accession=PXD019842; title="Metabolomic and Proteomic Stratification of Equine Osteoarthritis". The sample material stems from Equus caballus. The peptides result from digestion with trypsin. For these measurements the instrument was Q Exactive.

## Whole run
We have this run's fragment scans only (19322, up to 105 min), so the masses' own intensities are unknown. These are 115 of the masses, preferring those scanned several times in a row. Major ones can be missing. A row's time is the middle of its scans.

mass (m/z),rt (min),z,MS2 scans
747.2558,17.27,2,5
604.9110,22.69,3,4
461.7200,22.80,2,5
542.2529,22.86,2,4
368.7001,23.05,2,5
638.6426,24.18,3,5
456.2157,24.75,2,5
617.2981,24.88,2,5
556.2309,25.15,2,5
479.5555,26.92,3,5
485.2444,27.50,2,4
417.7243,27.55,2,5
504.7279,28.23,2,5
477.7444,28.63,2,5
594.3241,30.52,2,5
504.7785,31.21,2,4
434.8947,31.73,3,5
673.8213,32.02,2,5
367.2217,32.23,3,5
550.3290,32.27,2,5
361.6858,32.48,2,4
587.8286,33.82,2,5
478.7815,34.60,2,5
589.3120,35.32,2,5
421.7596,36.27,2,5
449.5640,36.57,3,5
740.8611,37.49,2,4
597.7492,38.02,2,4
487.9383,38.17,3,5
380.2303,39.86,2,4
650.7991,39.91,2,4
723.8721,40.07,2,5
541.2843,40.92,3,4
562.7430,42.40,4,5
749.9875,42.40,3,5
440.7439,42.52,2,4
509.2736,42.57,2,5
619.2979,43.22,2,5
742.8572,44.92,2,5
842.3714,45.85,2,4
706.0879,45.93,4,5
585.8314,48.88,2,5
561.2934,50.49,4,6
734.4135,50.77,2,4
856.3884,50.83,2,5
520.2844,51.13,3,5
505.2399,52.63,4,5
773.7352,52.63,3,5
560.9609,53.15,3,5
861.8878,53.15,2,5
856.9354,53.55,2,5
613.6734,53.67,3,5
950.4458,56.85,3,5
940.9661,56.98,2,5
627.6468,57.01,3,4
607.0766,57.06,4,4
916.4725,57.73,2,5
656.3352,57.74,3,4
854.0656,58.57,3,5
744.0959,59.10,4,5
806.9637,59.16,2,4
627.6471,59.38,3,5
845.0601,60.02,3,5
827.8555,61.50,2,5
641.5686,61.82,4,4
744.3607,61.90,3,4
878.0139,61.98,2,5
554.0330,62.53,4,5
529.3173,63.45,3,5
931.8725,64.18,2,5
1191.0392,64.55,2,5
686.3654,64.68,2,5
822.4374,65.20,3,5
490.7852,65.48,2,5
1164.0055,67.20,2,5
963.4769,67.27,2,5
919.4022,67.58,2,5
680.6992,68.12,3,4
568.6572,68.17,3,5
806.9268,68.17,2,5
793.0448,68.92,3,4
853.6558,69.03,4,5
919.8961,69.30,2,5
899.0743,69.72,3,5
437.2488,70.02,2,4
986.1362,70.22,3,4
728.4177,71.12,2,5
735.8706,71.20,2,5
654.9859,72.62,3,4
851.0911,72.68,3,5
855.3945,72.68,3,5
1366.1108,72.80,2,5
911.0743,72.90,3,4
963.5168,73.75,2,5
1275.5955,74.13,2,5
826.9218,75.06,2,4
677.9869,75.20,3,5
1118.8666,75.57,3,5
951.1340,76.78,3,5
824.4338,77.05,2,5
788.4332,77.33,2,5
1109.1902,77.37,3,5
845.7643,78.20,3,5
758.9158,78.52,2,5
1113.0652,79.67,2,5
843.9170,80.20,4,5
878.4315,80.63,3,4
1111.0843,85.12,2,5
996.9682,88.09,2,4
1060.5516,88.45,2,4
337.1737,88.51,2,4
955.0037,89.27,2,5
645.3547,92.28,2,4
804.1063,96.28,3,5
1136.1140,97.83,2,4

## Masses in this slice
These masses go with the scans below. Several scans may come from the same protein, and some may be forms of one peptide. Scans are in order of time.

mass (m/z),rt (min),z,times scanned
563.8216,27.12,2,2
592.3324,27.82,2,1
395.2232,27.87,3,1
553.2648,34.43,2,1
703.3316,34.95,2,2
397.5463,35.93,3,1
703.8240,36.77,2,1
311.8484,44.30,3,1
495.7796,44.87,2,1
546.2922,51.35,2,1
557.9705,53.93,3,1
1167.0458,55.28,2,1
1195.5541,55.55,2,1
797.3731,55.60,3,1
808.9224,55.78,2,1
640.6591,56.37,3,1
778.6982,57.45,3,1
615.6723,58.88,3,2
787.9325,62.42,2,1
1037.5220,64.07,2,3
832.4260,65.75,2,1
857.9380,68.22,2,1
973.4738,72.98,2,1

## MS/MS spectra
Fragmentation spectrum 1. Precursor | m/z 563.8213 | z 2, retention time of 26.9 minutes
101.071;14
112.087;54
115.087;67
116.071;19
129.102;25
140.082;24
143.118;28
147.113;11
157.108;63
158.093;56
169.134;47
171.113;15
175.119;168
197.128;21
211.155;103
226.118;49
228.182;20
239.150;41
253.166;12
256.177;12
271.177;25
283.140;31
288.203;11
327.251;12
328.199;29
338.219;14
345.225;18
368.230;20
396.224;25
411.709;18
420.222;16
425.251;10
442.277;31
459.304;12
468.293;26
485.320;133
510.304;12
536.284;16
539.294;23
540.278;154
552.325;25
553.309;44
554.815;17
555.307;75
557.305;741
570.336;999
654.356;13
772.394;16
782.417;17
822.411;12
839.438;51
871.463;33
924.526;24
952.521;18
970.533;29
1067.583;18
Fragment matches: 570.336 is y5; 557.305 is b5; 175.119 is y1; 540.278 is b5-NH3; 555.307 is prec-NH3++; 157.108 is y1-H2O; 158.093 is y1-NH3; 112.087 is R-NH3 immonium; 839.438 is b8; 226.118 is PQ internal; 553.309 is y5-NH3; 239.150 is b2-NH3; 871.463 is y8; 283.140 is PQG internal; 442.277 is b4; 328.199 is y3-NH3; 970.533 is y9; 143.118 is GI-CO internal; 396.224 is PQGI internal; 271.177 is y2-NH3; 924.526 is a9; 539.294 is b5-H2O; 228.182 is a2; 411.709 is b8-NH3++; 952.521 is b9; 345.225 is y3; 554.815 is prec-H2O++; 782.417 is b7; 772.394 is y7; 420.222 is b8++; 171.113 is GI internal; 101.071 is Q immonium; 338.219 is b3-NH3; 654.356 is b6; 822.411 is b8-NH3; 327.251 is a3; 256.177 is b2; 288.203 is y2; 425.251 is b4-NH3
Proposed sequence: RVVSDPQGIR
Est. probability: 0.99
Protein: lysozyme (LYZ, F7CU94)

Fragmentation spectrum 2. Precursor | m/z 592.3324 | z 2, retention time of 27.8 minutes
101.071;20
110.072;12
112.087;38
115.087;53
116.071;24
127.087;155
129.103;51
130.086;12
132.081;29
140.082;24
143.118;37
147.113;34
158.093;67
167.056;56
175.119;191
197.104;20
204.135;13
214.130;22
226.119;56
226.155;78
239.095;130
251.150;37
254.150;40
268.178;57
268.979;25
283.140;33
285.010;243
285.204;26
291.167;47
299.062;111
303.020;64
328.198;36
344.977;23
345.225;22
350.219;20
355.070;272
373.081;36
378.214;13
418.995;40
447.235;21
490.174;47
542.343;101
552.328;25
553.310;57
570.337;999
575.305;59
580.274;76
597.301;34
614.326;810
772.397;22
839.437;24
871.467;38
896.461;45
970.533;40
Against scan 1, this peptide measures about 57.02 Da heavier. Recurring here: that scan's y1, y3, y5, y7, y8 and y9. Shifted by that mass: scan 1's b5 to 614.326, b7 to 839.437, b8 to 896.461.
Fragment matches: 570.337 is y5; 614.326 is b5; 175.119 is y1; 158.093 is y1-NH3; 553.310 is y5-NH3; 226.119 is PQ internal; 896.461 is b8; 970.533 is y9; 112.087 is R-NH3 immonium; 871.467 is y8; 328.198 is y3-NH3; 597.301 is b5-NH3; 283.140 is PQG internal; 285.204 is a2; 839.437 is b7; 214.130 is b1; 345.225 is y3; 772.397 is y7; 101.071 is Q immonium
Proposed sequence: [Carbamidomethyl]-RVVSDPQGIR
Est. probability: 0.85
Lower-ranked matches: other 0.15
Protein: lysozyme (LYZ, F7CU94)

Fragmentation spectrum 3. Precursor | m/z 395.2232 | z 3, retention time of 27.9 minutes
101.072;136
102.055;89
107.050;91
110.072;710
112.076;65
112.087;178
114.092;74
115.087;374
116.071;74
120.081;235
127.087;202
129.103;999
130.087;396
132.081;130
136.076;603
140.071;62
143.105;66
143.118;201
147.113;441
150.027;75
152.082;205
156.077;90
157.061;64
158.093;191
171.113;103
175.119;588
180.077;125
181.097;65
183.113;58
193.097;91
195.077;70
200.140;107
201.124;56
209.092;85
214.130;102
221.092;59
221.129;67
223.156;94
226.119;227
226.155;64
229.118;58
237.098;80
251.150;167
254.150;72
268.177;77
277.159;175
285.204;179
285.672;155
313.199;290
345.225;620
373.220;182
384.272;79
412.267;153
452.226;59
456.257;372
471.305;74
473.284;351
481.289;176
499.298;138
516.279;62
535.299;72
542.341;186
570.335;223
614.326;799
Same neutral mass as scan 2, in a different charge state and at about the same time. The peaks in common include scan 2's b1, b5, y1, y3 and y5.
Fragment matches: 614.326 is b5; 345.225 is y3; 175.119 is y1; 456.257 is y4-NH3; 473.284 is y4; 313.199 is b2; 570.335 is y5; 158.093 is y1-NH3; 285.204 is a2; 112.087 is R-NH3 immonium; 481.289 is b4-H2O; 277.159 is y5-NH3++; 285.672 is y5++; 412.267 is b3; 499.298 is b4; 101.072 is Q immonium; 214.130 is b1; 384.272 is a3; 471.305 is a4
Proposed sequence: [Carbamidomethyl]-RVVSDPQGIR
Est. probability: 0.85
Lower-ranked matches: other 0.15
Protein: lysozyme (LYZ, F7CU94)

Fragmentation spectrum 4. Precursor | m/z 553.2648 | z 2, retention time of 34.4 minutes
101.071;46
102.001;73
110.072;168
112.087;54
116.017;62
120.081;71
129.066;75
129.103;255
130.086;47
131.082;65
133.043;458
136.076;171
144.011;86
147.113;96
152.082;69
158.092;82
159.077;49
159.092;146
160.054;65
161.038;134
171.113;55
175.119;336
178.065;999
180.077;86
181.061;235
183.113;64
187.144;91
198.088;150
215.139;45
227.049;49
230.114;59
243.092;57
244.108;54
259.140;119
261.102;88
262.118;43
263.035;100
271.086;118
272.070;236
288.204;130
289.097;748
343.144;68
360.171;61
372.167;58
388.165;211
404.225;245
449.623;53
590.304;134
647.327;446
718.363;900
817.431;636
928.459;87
Fragment matches: 718.363 is y7; 289.097 is b2; 817.431 is y8; 133.043 is a1; 647.327 is y6; 175.119 is y1; 404.225 is y4; 272.070 is b2-NH3; 388.165 is b3; 159.092 is W immonium; 590.304 is y5; 259.140 is y2-NH3; 271.086 is b2-H2O; 261.102 is a2; 928.459 is y9-NH3; 158.092 is y1-NH3; 129.066 is AG internal; 360.171 is a3; 230.114 is GAT internal; 372.167 is AGWG internal; 171.113 is VA internal; 244.108 is GW internal; 112.087 is R-NH3 immonium; 101.071 is Q immonium
Proposed sequence: C[Carbamidomethyl]QVAGWGATR
Est. probability: 0.99
Protein: Azurocidin (AZU1, A0A3Q2HZX9)

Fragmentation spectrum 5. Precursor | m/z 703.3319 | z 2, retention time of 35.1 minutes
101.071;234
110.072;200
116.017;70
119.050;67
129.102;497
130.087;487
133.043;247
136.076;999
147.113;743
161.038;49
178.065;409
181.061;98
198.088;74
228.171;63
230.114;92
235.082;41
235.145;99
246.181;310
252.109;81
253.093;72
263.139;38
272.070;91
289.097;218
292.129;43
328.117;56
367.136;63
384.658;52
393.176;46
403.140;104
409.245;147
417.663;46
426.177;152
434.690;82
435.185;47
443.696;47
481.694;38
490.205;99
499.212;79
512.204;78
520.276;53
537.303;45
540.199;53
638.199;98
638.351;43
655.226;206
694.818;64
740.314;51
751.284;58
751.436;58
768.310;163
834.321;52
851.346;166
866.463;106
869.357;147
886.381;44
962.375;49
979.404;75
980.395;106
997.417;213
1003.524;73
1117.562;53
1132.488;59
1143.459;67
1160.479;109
Fragment matches: 136.076 is Y immonium; 147.113 is y1; 129.102 is y1-H2O; 130.087 is y1-NH3; 246.181 is y2; 133.043 is a1; 101.071 is Q immonium; 289.097 is b2; 997.417 is b8; 655.226 is b5; 110.072 is H immonium; 851.346 is b7-H2O; 768.310 is b6; 426.177 is b7-H2O++; 869.357 is b7; 409.245 is y3; 1160.479 is b9; 866.463 is y7; 980.395 is b8-NH3; 403.140 is b3; 490.205 is b8-H2O++; 235.145 is YV-CO internal; 638.199 is b5-NH3; 230.114 is TQ internal; 272.070 is b2-NH3; 252.109 is NH internal; 499.212 is b8++; 512.204 is a4; 979.404 is b8-H2O; 1003.524 is y8; 253.093 is HD internal; 1143.459 is b9-NH3; 694.818 is prec-NH3++; 228.171 is y2-H2O; 367.136 is NHD internal; 1132.488 is a9; 751.284 is b6-NH3; 751.436 is y6; 328.117 is b5++; 540.199 is b4; 1117.562 is y9; 520.276 is y4-NH3; 384.658 is b6++; 740.314 is a6; 435.185 is b7++; 393.176 is TQY internal; 537.303 is y4; 638.351 is y5; 292.129 is QY internal; 263.139 is YV internal
Proposed sequence: C[Carbamidomethyl]QNHDLTQYVK
Est. probability: 0.99
Protein: lysozyme (LYZ, F7CU94)

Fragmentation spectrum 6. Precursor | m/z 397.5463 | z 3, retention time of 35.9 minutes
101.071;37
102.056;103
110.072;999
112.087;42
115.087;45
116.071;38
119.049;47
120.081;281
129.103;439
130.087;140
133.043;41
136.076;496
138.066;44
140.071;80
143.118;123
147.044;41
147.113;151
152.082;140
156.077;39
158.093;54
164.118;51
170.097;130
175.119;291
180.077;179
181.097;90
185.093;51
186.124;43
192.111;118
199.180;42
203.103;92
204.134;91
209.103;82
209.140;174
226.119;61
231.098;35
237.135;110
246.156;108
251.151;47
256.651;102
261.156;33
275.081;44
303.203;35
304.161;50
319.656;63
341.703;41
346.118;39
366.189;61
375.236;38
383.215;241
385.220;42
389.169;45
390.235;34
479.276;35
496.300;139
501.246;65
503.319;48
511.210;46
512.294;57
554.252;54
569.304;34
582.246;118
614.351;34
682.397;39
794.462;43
Fragment matches: 110.072 is H immonium; 175.119 is y1; 383.215 is y3; 209.140 is a2; 496.300 is y4; 192.111 is y3++; 582.246 is b6; 237.135 is b2; 246.156 is y2; 366.189 is y3-NH3; 158.093 is y1-NH3; 554.252 is a6; 511.210 is b5; 275.081 is C[Carbamidomethyl]GG internal; 794.462 is y8; 112.087 is R-NH3 immonium; 133.043 is C(cam) immonium; 346.118 is C[Carbamidomethyl]GGA internal; 479.276 is y4-NH3
Proposed sequence: HVC[Carbamidomethyl]GGALIHAR
Est. probability: 0.99
Protein: Azurocidin (AZU1, A0A3Q2HZX9)

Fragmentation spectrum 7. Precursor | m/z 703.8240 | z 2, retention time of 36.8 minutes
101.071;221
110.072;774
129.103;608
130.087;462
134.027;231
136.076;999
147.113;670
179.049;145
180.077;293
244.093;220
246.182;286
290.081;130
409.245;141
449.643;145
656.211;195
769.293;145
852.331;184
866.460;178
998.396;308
Compared with scan 5, this peptide measures about 0.98 Da heavier. Shared peaks include scan 5's y1, y2, y3 and y7. Shifted by that mass: scan 5's b2 to 290.081, b5 to 656.211, b6 to 769.293, b8 to 998.396.
Fragment matches: 136.076 is Y immonium; 110.072 is H immonium; 147.113 is y1; 129.103 is y1-H2O; 130.087 is y1-NH3; 998.396 is b8; 246.182 is y2; 101.071 is Q immonium; 244.093 is Q[Deamidated]N internal; 656.211 is b5; 852.331 is b7-H2O; 866.460 is y7; 769.293 is b6; 409.245 is y3; 290.081 is b2
Proposed sequence: C[Carbamidomethyl]Q[Deamidated]NHDLTQYVK
Est. probability: 0.95
Protein: lysozyme (LYZ, F7CU94)

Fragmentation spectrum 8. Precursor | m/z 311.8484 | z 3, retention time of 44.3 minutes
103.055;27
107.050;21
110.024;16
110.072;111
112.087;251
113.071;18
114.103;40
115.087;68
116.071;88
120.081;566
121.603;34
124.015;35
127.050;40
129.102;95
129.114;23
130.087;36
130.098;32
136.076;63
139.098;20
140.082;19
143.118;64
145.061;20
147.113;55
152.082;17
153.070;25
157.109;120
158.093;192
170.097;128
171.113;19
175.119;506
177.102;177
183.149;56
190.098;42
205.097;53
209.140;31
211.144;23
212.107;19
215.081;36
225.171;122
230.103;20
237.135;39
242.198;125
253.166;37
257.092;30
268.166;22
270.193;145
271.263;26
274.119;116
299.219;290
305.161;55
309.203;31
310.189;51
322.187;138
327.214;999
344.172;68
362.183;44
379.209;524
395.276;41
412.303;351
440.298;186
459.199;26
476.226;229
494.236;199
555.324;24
Fragment matches: 327.214 is b3; 120.081 is F immonium; 379.209 is y3; 175.119 is y1; 412.303 is a4; 299.219 is a3; 112.087 is R-NH3 immonium; 476.226 is y4-H2O; 494.236 is y4; 158.093 is y1-NH3; 440.298 is b4; 177.102 is GF-CO internal; 270.193 is b2; 322.187 is y2; 242.198 is a2; 157.109 is y1-H2O; 143.118 is LG-CO internal; 305.161 is y2-NH3; 205.097 is GF internal; 310.189 is b3-NH3; 362.183 is y3-NH3; 253.166 is b2-NH3; 309.203 is b3-H2O; 555.324 is b5; 129.114 is a1; 171.113 is LG internal
Proposed sequence: RLGLDGFR
Est. probability: 0.99
Protein: lysozyme (LYZ, F7CU94)

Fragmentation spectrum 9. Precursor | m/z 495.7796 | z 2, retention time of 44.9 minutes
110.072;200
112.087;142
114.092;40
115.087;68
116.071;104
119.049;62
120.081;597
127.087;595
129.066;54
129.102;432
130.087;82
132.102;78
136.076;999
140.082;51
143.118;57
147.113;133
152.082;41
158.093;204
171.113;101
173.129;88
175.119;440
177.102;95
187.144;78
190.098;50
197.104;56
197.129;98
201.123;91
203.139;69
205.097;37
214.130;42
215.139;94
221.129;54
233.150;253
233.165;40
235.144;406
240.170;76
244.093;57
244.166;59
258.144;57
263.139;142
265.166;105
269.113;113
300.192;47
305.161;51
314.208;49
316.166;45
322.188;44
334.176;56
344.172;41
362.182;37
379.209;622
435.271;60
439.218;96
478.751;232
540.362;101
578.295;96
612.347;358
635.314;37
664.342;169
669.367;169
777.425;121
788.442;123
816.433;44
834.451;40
Relative to scan 8, the neutral mass is about 57.02 Da heavier. The peaks in common include scan 8's y1, y2 and y3. Shifted by that mass: scan 8's b5 to 612.347.
Fragment matches: 379.209 is y3; 120.081 is F immonium; 175.119 is y1; 612.347 is b5; 158.093 is y1-NH3; 664.342 is y6; 669.367 is b6; 112.087 is R-NH3 immonium; 788.442 is a7; 777.425 is y7; 305.161 is y2-NH3; 322.188 is y2; 816.433 is b7; 214.130 is b1; 362.182 is y3-NH3
Proposed sequence: [Carbamidomethyl]-RLGLDGFR
Est. probability: 0.85
Lower-ranked matches: other 0.15
Protein: lysozyme (LYZ, F7CU94)

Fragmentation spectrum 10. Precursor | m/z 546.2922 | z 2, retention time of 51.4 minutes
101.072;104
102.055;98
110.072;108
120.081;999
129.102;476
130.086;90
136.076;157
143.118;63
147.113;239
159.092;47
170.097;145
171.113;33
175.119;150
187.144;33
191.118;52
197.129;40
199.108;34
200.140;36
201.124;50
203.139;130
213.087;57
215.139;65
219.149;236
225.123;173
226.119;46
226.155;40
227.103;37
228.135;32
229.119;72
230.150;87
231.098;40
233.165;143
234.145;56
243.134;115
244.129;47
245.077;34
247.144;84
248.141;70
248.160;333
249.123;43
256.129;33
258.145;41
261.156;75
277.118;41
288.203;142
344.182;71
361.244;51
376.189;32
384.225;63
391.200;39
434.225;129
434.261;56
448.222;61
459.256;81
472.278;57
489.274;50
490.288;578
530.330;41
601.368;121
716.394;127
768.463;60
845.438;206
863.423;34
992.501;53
Fragment matches: 120.081 is F immonium; 219.149 is a2; 845.438 is y7; 175.119 is y1; 288.203 is y2; 716.394 is y6; 601.368 is y5; 102.055 is E immonium; 247.144 is b2; 992.501 is y8; 530.330 is y4; 376.189 is b3
Proposed sequence: VFEDALEIR
Est. probability: 0.99
Protein: Nucleolin (NCL, F6X3K0)

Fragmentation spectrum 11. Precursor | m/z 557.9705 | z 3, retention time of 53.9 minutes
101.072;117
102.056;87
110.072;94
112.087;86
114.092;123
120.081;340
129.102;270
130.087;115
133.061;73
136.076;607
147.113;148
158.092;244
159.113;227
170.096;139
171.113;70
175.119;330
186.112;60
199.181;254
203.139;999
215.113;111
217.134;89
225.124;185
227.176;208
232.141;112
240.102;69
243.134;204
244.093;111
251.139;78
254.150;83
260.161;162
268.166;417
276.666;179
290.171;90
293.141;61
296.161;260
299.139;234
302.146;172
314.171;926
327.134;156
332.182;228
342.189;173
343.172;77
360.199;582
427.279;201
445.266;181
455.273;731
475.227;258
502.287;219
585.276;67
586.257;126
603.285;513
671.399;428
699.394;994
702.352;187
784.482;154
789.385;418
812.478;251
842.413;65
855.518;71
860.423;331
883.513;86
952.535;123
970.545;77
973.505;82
Fragment matches: 699.394 is b6; 455.273 is b4; 360.199 is y3; 603.285 is y5; 671.399 is a6; 789.385 is y7; 120.081 is F immonium; 860.423 is y8; 175.119 is y1; 475.227 is y4; 812.478 is b7; 158.092 is y1-NH3; 427.279 is a4; 702.352 is y6; 276.666 is b5++; 342.189 is b3; 302.146 is y5++; 784.482 is a7; 586.257 is y5-NH3; 952.535 is b9-H2O; 101.072 is Q immonium; 232.141 is y2; 244.093 is QD internal; 215.113 is y2-NH3; 112.087 is R-NH3 immonium; 883.513 is b8; 973.505 is y9; 343.172 is y3-NH3; 970.545 is b9; 855.518 is a8; 585.276 is y5-H2O; 842.413 is y8-H2O; 293.141 is y5-H2O++
Proposed sequence: RGQLPFLASVQDQGR
Est. probability: 0.99
Protein: Azurocidin (AZU1, A0A3Q2HZX9)

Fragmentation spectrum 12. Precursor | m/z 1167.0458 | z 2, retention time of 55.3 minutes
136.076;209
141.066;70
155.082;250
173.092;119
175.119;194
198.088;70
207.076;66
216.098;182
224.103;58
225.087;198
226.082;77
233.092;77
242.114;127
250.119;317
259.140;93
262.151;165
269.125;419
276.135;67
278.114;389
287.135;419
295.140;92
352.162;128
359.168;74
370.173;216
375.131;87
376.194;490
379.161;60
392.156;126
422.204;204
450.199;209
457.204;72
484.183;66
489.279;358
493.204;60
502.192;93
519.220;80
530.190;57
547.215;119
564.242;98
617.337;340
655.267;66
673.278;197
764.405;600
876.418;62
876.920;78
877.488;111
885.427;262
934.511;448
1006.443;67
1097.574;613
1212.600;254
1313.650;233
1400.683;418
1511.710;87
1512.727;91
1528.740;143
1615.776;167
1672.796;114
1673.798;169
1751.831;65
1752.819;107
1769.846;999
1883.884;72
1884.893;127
Fragment matches: 1769.846 is y16; 1097.574 is y9; 764.405 is y6; 376.194 is y3; 934.511 is y8; 287.135 is b3; 269.125 is b3-H2O; 1400.683 is y12; 278.114 is NY internal; 489.279 is y4; 617.337 is y5; 250.119 is NY-CO internal; 885.427 is y16++; 1212.600 is y10; 155.082 is b2-H2O; 1313.650 is y11; 370.173 is PGSQ internal; 136.076 is Y immonium; 450.199 is b4; 422.204 is a4; 175.119 is y1; 216.098 is TN internal; 1673.798 is y15 isotope; 1615.776 is y14; 262.151 is y2; 1528.740 is y13; 242.114 is PGS internal; 1884.893 is y17 isotope; 392.156 is NYN internal; 547.215 is b5-NH3; 173.092 is b2; 1672.796 is y15; 877.488 is y7; 1752.819 is y16-NH3; 564.242 is b5; 259.140 is a3; 1512.727 is y13-NH3 isotope; 1511.710 is y13-NH3; 876.920 is y16-NH3++; 359.168 is y3-NH3; 457.204 is PGSQS internal; 1883.884 is y17; 198.088 is TN-H2O internal; 276.135 is FQ internal; 1751.831 is y16-H2O; 876.418 is y16-H2O++; 379.161 is TNY internal; 493.204 is TNYN internal; 224.103 is PGS-H2O internal
Proposed sequence: ATNYNPGSQSTDYGIFQINSR
Est. probability: 0.99
Protein: lysozyme (LYZ, F7CU94)

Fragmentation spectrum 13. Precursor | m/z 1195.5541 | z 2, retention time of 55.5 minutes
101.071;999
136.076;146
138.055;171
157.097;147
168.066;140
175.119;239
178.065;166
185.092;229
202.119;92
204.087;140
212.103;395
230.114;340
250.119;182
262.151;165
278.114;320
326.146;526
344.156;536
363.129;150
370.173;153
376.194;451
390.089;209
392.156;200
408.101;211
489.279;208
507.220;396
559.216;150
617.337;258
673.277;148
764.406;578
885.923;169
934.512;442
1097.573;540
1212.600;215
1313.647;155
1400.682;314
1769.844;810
Relative to scan 12, the neutral mass is about 57.02 Da heavier. The peaks in common include scan 12's y5, y6, y8, y9, y10, y11, y12 and y16. Shifted by that mass: scan 12's b2 to 230.114, b3 to 344.156, b4 to 507.220.
Fragment matches: 101.071 is a1; 1769.844 is y16; 764.406 is y6; 1097.573 is y9; 344.156 is b3; 326.146 is b3-H2O; 376.194 is y3; 934.512 is y8; 507.220 is b4; 212.103 is b2-H2O; 230.114 is b2; 278.114 is NY internal; 1400.682 is y12; 617.337 is y5; 175.119 is y1; 1212.600 is y10; 489.279 is y4; 392.156 is NYN internal; 250.119 is NY-CO internal; 262.151 is y2; 1313.647 is y11; 370.173 is PGSQ internal; 136.076 is Y immonium; 202.119 is a2
Proposed sequence: [Carbamidomethyl]-ATNYNPGSQSTDYGIFQINSR
Est. probability: 0.75
Lower-ranked matches: other 0.25
Protein: lysozyme (LYZ, F7CU94), if the peptide is right

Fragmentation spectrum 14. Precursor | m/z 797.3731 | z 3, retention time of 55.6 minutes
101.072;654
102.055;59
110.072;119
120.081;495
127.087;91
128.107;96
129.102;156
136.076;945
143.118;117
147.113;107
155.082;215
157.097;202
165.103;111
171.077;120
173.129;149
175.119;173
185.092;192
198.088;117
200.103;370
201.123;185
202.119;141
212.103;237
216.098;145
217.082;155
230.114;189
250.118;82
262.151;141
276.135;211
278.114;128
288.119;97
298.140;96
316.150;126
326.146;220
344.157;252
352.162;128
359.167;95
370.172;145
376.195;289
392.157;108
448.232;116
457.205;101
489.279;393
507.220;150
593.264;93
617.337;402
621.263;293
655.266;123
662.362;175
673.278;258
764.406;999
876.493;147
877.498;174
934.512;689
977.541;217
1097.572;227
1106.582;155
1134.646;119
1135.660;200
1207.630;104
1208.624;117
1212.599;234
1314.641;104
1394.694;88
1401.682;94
Compared with scan 12, this peptide measures about 57.02 Da heavier. The peaks in common include that scan's y2, y3, y4, y5, y6, y8, y9 and y10. Moved by the same mass: that scan's b2 to 230.114, b3 to 344.157, b4 to 507.220, b5 to 621.263.
Fragment matches: 764.406 is y6; 136.076 is Y immonium; 934.512 is y8; 101.072 is a1; 120.081 is F immonium; 617.337 is y5; 489.279 is y4; 621.263 is b5; 376.195 is y3; 344.157 is b3; 212.103 is b2-H2O; 1212.599 is y10; 1097.572 is y9; 326.146 is b3-H2O; 155.082 is PG internal; 276.135 is FQ internal; 230.114 is b2; 175.119 is y1; 217.082 is TD internal; 507.220 is b4; 216.098 is TN internal; 370.172 is PGSQ internal; 262.151 is y2; 202.119 is a2; 278.114 is NY internal; 198.088 is TN-H2O internal; 392.157 is NYN internal; 457.205 is PGSQS internal; 359.167 is y3-NH3; 593.264 is a5; 127.087 is PG-CO internal; 250.118 is NY-CO internal
Proposed sequence: [Carbamidomethyl]-ATNYNPGSQSTDYGIFQINSR
Est. probability: 0.75
Lower-ranked matches: other 0.25
Protein: lysozyme (LYZ, F7CU94), if the peptide is right

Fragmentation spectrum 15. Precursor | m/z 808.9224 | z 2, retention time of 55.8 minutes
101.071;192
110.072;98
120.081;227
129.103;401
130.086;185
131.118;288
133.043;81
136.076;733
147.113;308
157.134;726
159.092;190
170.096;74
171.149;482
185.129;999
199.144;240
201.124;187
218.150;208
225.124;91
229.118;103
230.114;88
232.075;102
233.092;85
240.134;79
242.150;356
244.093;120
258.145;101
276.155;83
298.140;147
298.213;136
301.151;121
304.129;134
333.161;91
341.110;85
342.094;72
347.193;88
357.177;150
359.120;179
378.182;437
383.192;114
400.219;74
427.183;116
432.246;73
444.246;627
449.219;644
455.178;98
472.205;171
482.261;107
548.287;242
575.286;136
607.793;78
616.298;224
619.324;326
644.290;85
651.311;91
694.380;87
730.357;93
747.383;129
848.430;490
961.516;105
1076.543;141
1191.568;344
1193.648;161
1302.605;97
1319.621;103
Fragment matches: 185.129 is b2; 157.134 is a2; 449.219 is y4; 848.430 is y8; 378.182 is y3; 129.103 is y1-H2O; 242.150 is LQ internal; 1191.568 is y11; 619.324 is y6; 147.113 is y1; 548.287 is y5; 218.150 is y2; 101.071 is Q immonium; 201.124 is y2-NH3; 130.086 is y1-NH3; 359.120 is QDD internal; 472.205 is LQDD internal; 357.177 is LQD internal; 1076.543 is y10; 298.213 is b3; 747.383 is y7; 301.151 is TQA internal; 244.093 is QD internal; 961.516 is y9; 229.118 is DI internal; 1319.621 is y12; 232.075 is AC[Carbamidomethyl] internal; 1302.605 is y12-NH3; 730.357 is y7-NH3; 651.311 is y12-H2O++; 230.114 is TQ internal; 133.043 is C(cam) immonium; 400.219 is TQAV internal
Proposed sequence: ALLQDDITQAVAC[Carbamidomethyl]AK
Est. probability: 0.99
Protein: lysozyme (LYZ, F7CU94)

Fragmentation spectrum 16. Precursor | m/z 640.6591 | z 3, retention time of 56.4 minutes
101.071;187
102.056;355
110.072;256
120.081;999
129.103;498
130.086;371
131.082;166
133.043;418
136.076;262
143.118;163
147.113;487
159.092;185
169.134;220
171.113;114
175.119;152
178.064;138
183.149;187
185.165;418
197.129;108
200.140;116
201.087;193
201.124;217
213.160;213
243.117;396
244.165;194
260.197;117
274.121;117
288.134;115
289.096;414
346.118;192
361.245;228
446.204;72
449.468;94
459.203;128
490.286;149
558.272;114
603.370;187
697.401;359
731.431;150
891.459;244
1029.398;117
Fragment matches: 129.103 is y1-H2O; 147.113 is y1; 185.165 is a2; 133.043 is C(cam) immonium; 130.086 is y1-NH3; 102.056 is E immonium; 891.459 is y7; 361.245 is y3; 213.160 is b2; 346.118 is C[Carbamidomethyl]QG internal; 101.071 is Q immonium; 603.370 is y5; 731.431 is y6; 490.286 is y4; 459.203 is LC[Carbamidomethyl]QG internal; 260.197 is y2; 558.272 is b5
Proposed sequence: VLC[Carbamidomethyl]QGLAESAC[Carbamidomethyl]QLETLK
Est. probability: 0.99
Protein: Ribonuclease inhibitor (RNH1, A0A3Q2GW51)

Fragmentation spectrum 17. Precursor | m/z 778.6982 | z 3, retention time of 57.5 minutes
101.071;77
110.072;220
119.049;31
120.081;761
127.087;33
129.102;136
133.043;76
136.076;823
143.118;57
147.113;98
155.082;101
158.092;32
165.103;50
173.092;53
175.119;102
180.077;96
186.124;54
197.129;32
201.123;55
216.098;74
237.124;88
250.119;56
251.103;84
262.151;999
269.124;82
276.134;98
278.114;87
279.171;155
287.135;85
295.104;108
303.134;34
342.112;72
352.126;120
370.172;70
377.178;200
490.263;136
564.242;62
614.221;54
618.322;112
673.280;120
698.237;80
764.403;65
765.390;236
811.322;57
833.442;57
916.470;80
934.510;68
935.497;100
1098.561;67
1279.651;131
Relative to scan 12, the neutral mass is about 1.00 Da heavier. Recurring here: that scan's b2, b3, b5, y1 and y2. Shifted by that mass: scan 12's y4 to 490.263, y5 to 618.322, y6 to 765.390, y8 to 935.497, y9 to 1098.561.
Fragment matches: 262.151 is y2; 136.076 is Y immonium; 120.081 is F immonium; 765.390 is y6; 377.178 is y3; 490.263 is y4; 618.322 is y5; 175.119 is y1; 155.082 is b2-H2O; 935.497 is y8; 276.134 is FQ internal; 237.124 is y4-NH3++; 278.114 is NY internal; 287.135 is b3; 269.124 is b3-H2O; 101.071 is Q immonium; 216.098 is TN internal; 370.172 is PGSQ internal; 1098.561 is y9; 564.242 is b5; 250.119 is NY-CO internal; 173.092 is b2; 158.092 is y1-NH3
Proposed sequence: ATNYNPGSQSTDYGIFQIN[Deamidated]SR
Est. probability: 0.99
Protein: lysozyme (LYZ, F7CU94)

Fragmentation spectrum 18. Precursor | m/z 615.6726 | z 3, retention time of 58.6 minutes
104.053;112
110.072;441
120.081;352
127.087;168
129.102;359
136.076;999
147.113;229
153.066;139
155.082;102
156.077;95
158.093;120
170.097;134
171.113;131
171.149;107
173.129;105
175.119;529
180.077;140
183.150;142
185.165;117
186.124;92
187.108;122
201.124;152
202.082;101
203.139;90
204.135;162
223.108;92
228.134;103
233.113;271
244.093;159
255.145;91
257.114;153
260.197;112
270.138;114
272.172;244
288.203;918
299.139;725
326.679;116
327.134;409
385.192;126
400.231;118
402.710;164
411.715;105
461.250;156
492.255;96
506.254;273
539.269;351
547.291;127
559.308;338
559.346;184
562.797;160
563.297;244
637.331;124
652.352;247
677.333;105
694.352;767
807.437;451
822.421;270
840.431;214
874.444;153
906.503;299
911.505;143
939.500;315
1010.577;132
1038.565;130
Fragment matches: 136.076 is Y immonium; 288.203 is y2; 694.352 is y6; 175.119 is y1; 807.437 is y7; 539.269 is b5; 939.500 is b9; 906.503 is y8; 233.113 is b4-NH3++; 822.421 is b8-H2O; 652.352 is b6; 840.431 is b8; 127.087 is PG-CO internal; 461.250 is b9-H2O++; 201.124 is IS internal; 911.505 is a9; 1010.577 is a10; 171.113 is GI internal; 1038.565 is b10; 385.192 is b3; 637.331 is y5; 158.093 is y1-NH3; 326.679 is b6++; 270.138 is b5++; 411.715 is b8-H2O++; 173.129 is IS-CO internal; 155.082 is PG internal
Proposed sequence: NRNPGISTVVLGAYDLR
Est. probability: 0.99
Protein: Azurocidin (AZU1, A0A3Q2HZX9)

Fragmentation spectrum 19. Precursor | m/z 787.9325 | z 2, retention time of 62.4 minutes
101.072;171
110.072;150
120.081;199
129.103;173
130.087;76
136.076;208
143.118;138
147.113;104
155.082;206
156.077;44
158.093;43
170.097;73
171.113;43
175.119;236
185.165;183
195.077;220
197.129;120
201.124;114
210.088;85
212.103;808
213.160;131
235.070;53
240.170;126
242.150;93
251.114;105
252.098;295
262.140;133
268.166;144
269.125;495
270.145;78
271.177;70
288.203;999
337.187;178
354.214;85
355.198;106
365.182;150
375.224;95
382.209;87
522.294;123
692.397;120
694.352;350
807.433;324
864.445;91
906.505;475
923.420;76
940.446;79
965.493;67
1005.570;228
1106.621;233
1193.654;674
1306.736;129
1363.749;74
Compared with scan 18, this peptide measures about 270.15 Da lighter. Shared peaks include that scan's y1, y2, y6, y7 and y8. Moved by the same mass: scan 18's b5 to 269.125 (b3 here), b6 to 382.209 (b4 here).
Fragment matches: 288.203 is y2; 212.103 is b2; 1193.654 is y11; 269.125 is b3; 906.505 is y8; 694.352 is y6; 807.433 is y7; 252.098 is b3-NH3; 175.119 is y1; 1106.621 is y10; 1005.570 is y9; 195.077 is b2-NH3; 136.076 is Y immonium; 155.082 is PG internal; 185.165 is VL-CO internal; 365.182 is b4-NH3; 268.166 is PGI internal; 143.118 is GI-CO internal; 213.160 is VL internal; 1306.736 is y12; 201.124 is IS internal; 355.198 is PGIS internal; 251.114 is b3-H2O; 242.150 is LGA internal; 382.209 is b4; 354.214 is a4; 1363.749 is y13; 271.177 is y2-NH3; 158.093 is y1-NH3; 171.113 is GI internal
Proposed sequence: NPGISTVVLGAYDLR
Est. probability: 0.99
Protein: Azurocidin (AZU1, A0A3Q2HZX9)

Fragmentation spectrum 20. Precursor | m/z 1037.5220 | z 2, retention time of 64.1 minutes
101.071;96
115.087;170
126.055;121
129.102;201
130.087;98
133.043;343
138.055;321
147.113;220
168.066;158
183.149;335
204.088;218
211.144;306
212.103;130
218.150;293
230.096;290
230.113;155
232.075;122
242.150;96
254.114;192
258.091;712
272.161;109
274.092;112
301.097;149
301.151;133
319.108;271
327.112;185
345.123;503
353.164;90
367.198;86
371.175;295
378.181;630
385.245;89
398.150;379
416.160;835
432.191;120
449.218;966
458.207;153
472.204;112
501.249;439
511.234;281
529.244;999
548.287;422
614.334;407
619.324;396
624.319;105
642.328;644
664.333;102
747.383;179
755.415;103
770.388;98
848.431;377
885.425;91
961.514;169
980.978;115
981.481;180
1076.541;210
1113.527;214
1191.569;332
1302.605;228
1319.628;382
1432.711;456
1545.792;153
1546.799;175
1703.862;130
Compared with scan 15, this peptide measures about 457.20 Da heavier. Shared peaks include that scan's y5, y6, y7, y8, y9, y10, y11 and y12. Moved by the same mass: scan 15's b2 to 642.328 (b6 here), b3 to 755.415 (b7 here).
Fragment matches: 529.244 is b5; 449.218 is y4; 416.160 is PC[Carbamidomethyl]SA internal; 258.091 is PC[Carbamidomethyl] internal; 642.328 is b6; 378.181 is y3; 345.123 is PC[Carbamidomethyl]S internal; 1432.711 is y13; 501.249 is a5; 548.287 is y5; 614.334 is a6; 619.324 is y6; 1319.628 is y12; 848.431 is y8; 133.043 is C(cam) immonium; 183.149 is a2; 1191.569 is y11; 211.144 is b2; 371.175 is b3; 218.150 is y2; 230.096 is PC[Carbamidomethyl]-CO internal; 511.234 is b5-H2O; 319.108 is C[Carbamidomethyl]SA internal; 1302.605 is y12-NH3; 147.113 is y1; 1113.527 is b10; 1076.541 is y10; 129.102 is y1-H2O; 327.112 is PC[Carbamidomethyl]S-H2O internal; 981.481 is y18++ isotope; 747.383 is y7; 1546.799 is y14 isotope; 961.514 is y9; 230.113 is TQ internal; 458.207 is b4; 1545.792 is y14; 301.097 is C[Carbamidomethyl]SA-H2O internal; 301.151 is TQA internal; 1703.862 is y16; 212.103 is TQ-H2O internal; 232.075 is AC[Carbamidomethyl] internal; 432.191 is y4-NH3; 980.978 is y18++; 472.204 is LQDD internal; 272.161 is SAL internal; 624.319 is b6-H2O; 755.415 is b7; 130.087 is y1-NH3; 101.071 is Q immonium; 242.150 is LQ internal; 353.164 is b3-H2O; 385.245 is SALL internal
Proposed sequence: IPC[Carbamidomethyl]SALLQDDITQAVAC[Carbamidomethyl]AK
Est. probability: 0.99
Protein: lysozyme (LYZ, F7CU94)

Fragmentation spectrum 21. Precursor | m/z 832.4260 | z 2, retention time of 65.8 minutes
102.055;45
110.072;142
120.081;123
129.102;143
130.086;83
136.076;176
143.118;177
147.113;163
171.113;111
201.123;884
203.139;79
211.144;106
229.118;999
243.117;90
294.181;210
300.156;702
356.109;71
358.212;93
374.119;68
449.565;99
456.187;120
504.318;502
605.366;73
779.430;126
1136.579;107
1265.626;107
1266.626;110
Fragment matches: 229.118 is b2; 201.123 is a2; 300.156 is b3; 504.318 is y4; 294.181 is y2; 143.118 is AV-CO internal; 147.113 is y1; 129.102 is y1-H2O; 779.430 is y7; 120.081 is F immonium; 171.113 is AV internal; 1266.626 is y11 isotope; 1265.626 is y11; 1136.579 is y10; 211.144 is PL internal; 358.212 is PLF internal; 130.086 is y1-NH3; 605.366 is y5; 356.109 is EED-H2O internal; 374.119 is EED internal; 102.055 is E immonium
Proposed sequence: DIAVEEDLSSTPLFK
Est. probability: 0.99
Protein: Neutrophil cytosol factor 4 (NCF4, A0A3Q2HP23)

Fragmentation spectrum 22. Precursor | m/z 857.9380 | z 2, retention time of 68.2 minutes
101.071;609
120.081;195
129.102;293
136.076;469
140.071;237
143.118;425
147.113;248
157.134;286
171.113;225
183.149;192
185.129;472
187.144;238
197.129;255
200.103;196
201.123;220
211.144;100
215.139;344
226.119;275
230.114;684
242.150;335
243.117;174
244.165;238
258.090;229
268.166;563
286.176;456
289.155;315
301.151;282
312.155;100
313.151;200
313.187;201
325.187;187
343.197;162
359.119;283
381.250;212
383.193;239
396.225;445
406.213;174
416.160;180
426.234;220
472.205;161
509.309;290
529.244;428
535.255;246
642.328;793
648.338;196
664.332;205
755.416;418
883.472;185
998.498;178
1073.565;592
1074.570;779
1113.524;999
Relative to scan 20, the neutral mass is about 359.17 Da lighter. Recurring here: scan 20's b2, b5, b6, b7 and b10.
Fragment matches: 1113.524 is b10; 642.328 is b6; 101.071 is Q immonium; 529.244 is b5; 755.416 is b7; 242.150 is y3-H2O; 359.119 is QDD internal; 301.151 is TQA internal; 171.113 is y2-H2O; 183.149 is a2; 325.187 is ITQ-H2O internal; 883.472 is b8; 416.160 is PC[Carbamidomethyl]SA internal; 998.498 is b9; 343.197 is ITQ internal; 472.205 is LQDD internal; 211.144 is b2
Proposed sequence: IPC[Carbamidomethyl]SALLQDDITQAVA
Est. probability: 0.90
Protein: lysozyme (LYZ, F7CU94)

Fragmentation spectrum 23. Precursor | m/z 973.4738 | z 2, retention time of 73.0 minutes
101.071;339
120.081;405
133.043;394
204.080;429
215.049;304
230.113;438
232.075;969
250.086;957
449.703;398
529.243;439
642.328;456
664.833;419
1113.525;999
Against scan 20, this peptide measures about 128.10 Da lighter. The peaks in common include scan 20's b5, b6 and b10. Moved by the same mass: that scan's y3 to 250.086 (y2 here).
Fragment matches: 1113.525 is b10; 232.075 is y2-H2O; 250.086 is y2; 642.328 is b6; 529.243 is b5; 230.113 is TQ internal; 133.043 is C(cam) immonium; 101.071 is Q immonium
Proposed sequence: IPC[Carbamidomethyl]SALLQDDITQAVAC[Carbamidomethyl]A
Est. probability: 0.60
Lower-ranked matches: other 0.40
Protein: lysozyme (LYZ, F7CU94), if the peptide is right

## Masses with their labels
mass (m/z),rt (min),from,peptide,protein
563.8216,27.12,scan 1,RVVSDPQGIR,LYZ
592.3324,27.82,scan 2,[Carbamidomethyl]-RVVSDPQGIR,LYZ
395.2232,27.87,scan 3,[Carbamidomethyl]-RVVSDPQGIR,LYZ
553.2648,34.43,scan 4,C[Carbamidomethyl]QVAGWGATR,AZU1
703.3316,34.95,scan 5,C[Carbamidomethyl]QNHDLTQYVK,LYZ
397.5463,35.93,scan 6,HVC[Carbamidomethyl]GGALIHAR,AZU1
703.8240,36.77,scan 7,C[Carbamidomethyl]Q[Deamidated]NHDLTQYVK,LYZ
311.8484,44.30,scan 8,RLGLDGFR,LYZ
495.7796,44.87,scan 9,[Carbamidomethyl]-RLGLDGFR,LYZ
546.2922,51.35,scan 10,VFEDALEIR,NCL
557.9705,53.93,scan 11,RGQLPFLASVQDQGR,AZU1
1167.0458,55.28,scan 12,ATNYNPGSQSTDYGIFQINSR,LYZ
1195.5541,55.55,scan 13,[Carbamidomethyl]-ATNYNPGSQSTDYGIFQINSR (uncertain),"LYZ, if the peptide is right"
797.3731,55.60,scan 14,[Carbamidomethyl]-ATNYNPGSQSTDYGIFQINSR (uncertain),"LYZ, if the peptide is right"
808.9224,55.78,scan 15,ALLQDDITQAVAC[Carbamidomethyl]AK,LYZ
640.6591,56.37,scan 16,VLC[Carbamidomethyl]QGLAESAC[Carbamidomethyl]QLETLK,RNH1
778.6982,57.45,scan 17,ATNYNPGSQSTDYGIFQIN[Deamidated]SR,LYZ
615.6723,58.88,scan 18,NRNPGISTVVLGAYDLR,AZU1
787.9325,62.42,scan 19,NPGISTVVLGAYDLR,AZU1
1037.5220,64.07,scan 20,IPC[Carbamidomethyl]SALLQDDITQAVAC[Carbamidomethyl]AK,LYZ
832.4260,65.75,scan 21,DIAVEEDLSSTPLFK,NCF4
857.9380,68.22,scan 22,IPC[Carbamidomethyl]SALLQDDITQAVA,LYZ
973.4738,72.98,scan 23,IPC[Carbamidomethyl]SALLQDDITQAVAC[Carbamidomethyl]A (uncertain),"LYZ, if the peptide is right"

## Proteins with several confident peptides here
- Scans 1, 2, 3, 5, 7, 8, 9, 12, 15, 17, 20 and 22: 7 peptides of lysozyme (LYZ, F7CU94). These scans cover residues 32-39, 60-80, 97-125 and 134-144 of its 148 residues. Scans 13, 14 and 23 may belong here too.
- Scans 4, 6, 11, 18 and 19: 5 peptides of Azurocidin (AZU1, A0A3Q2HZX9). These scans cover residues 35-60, 71-87 and 148-157 of its 262 residues.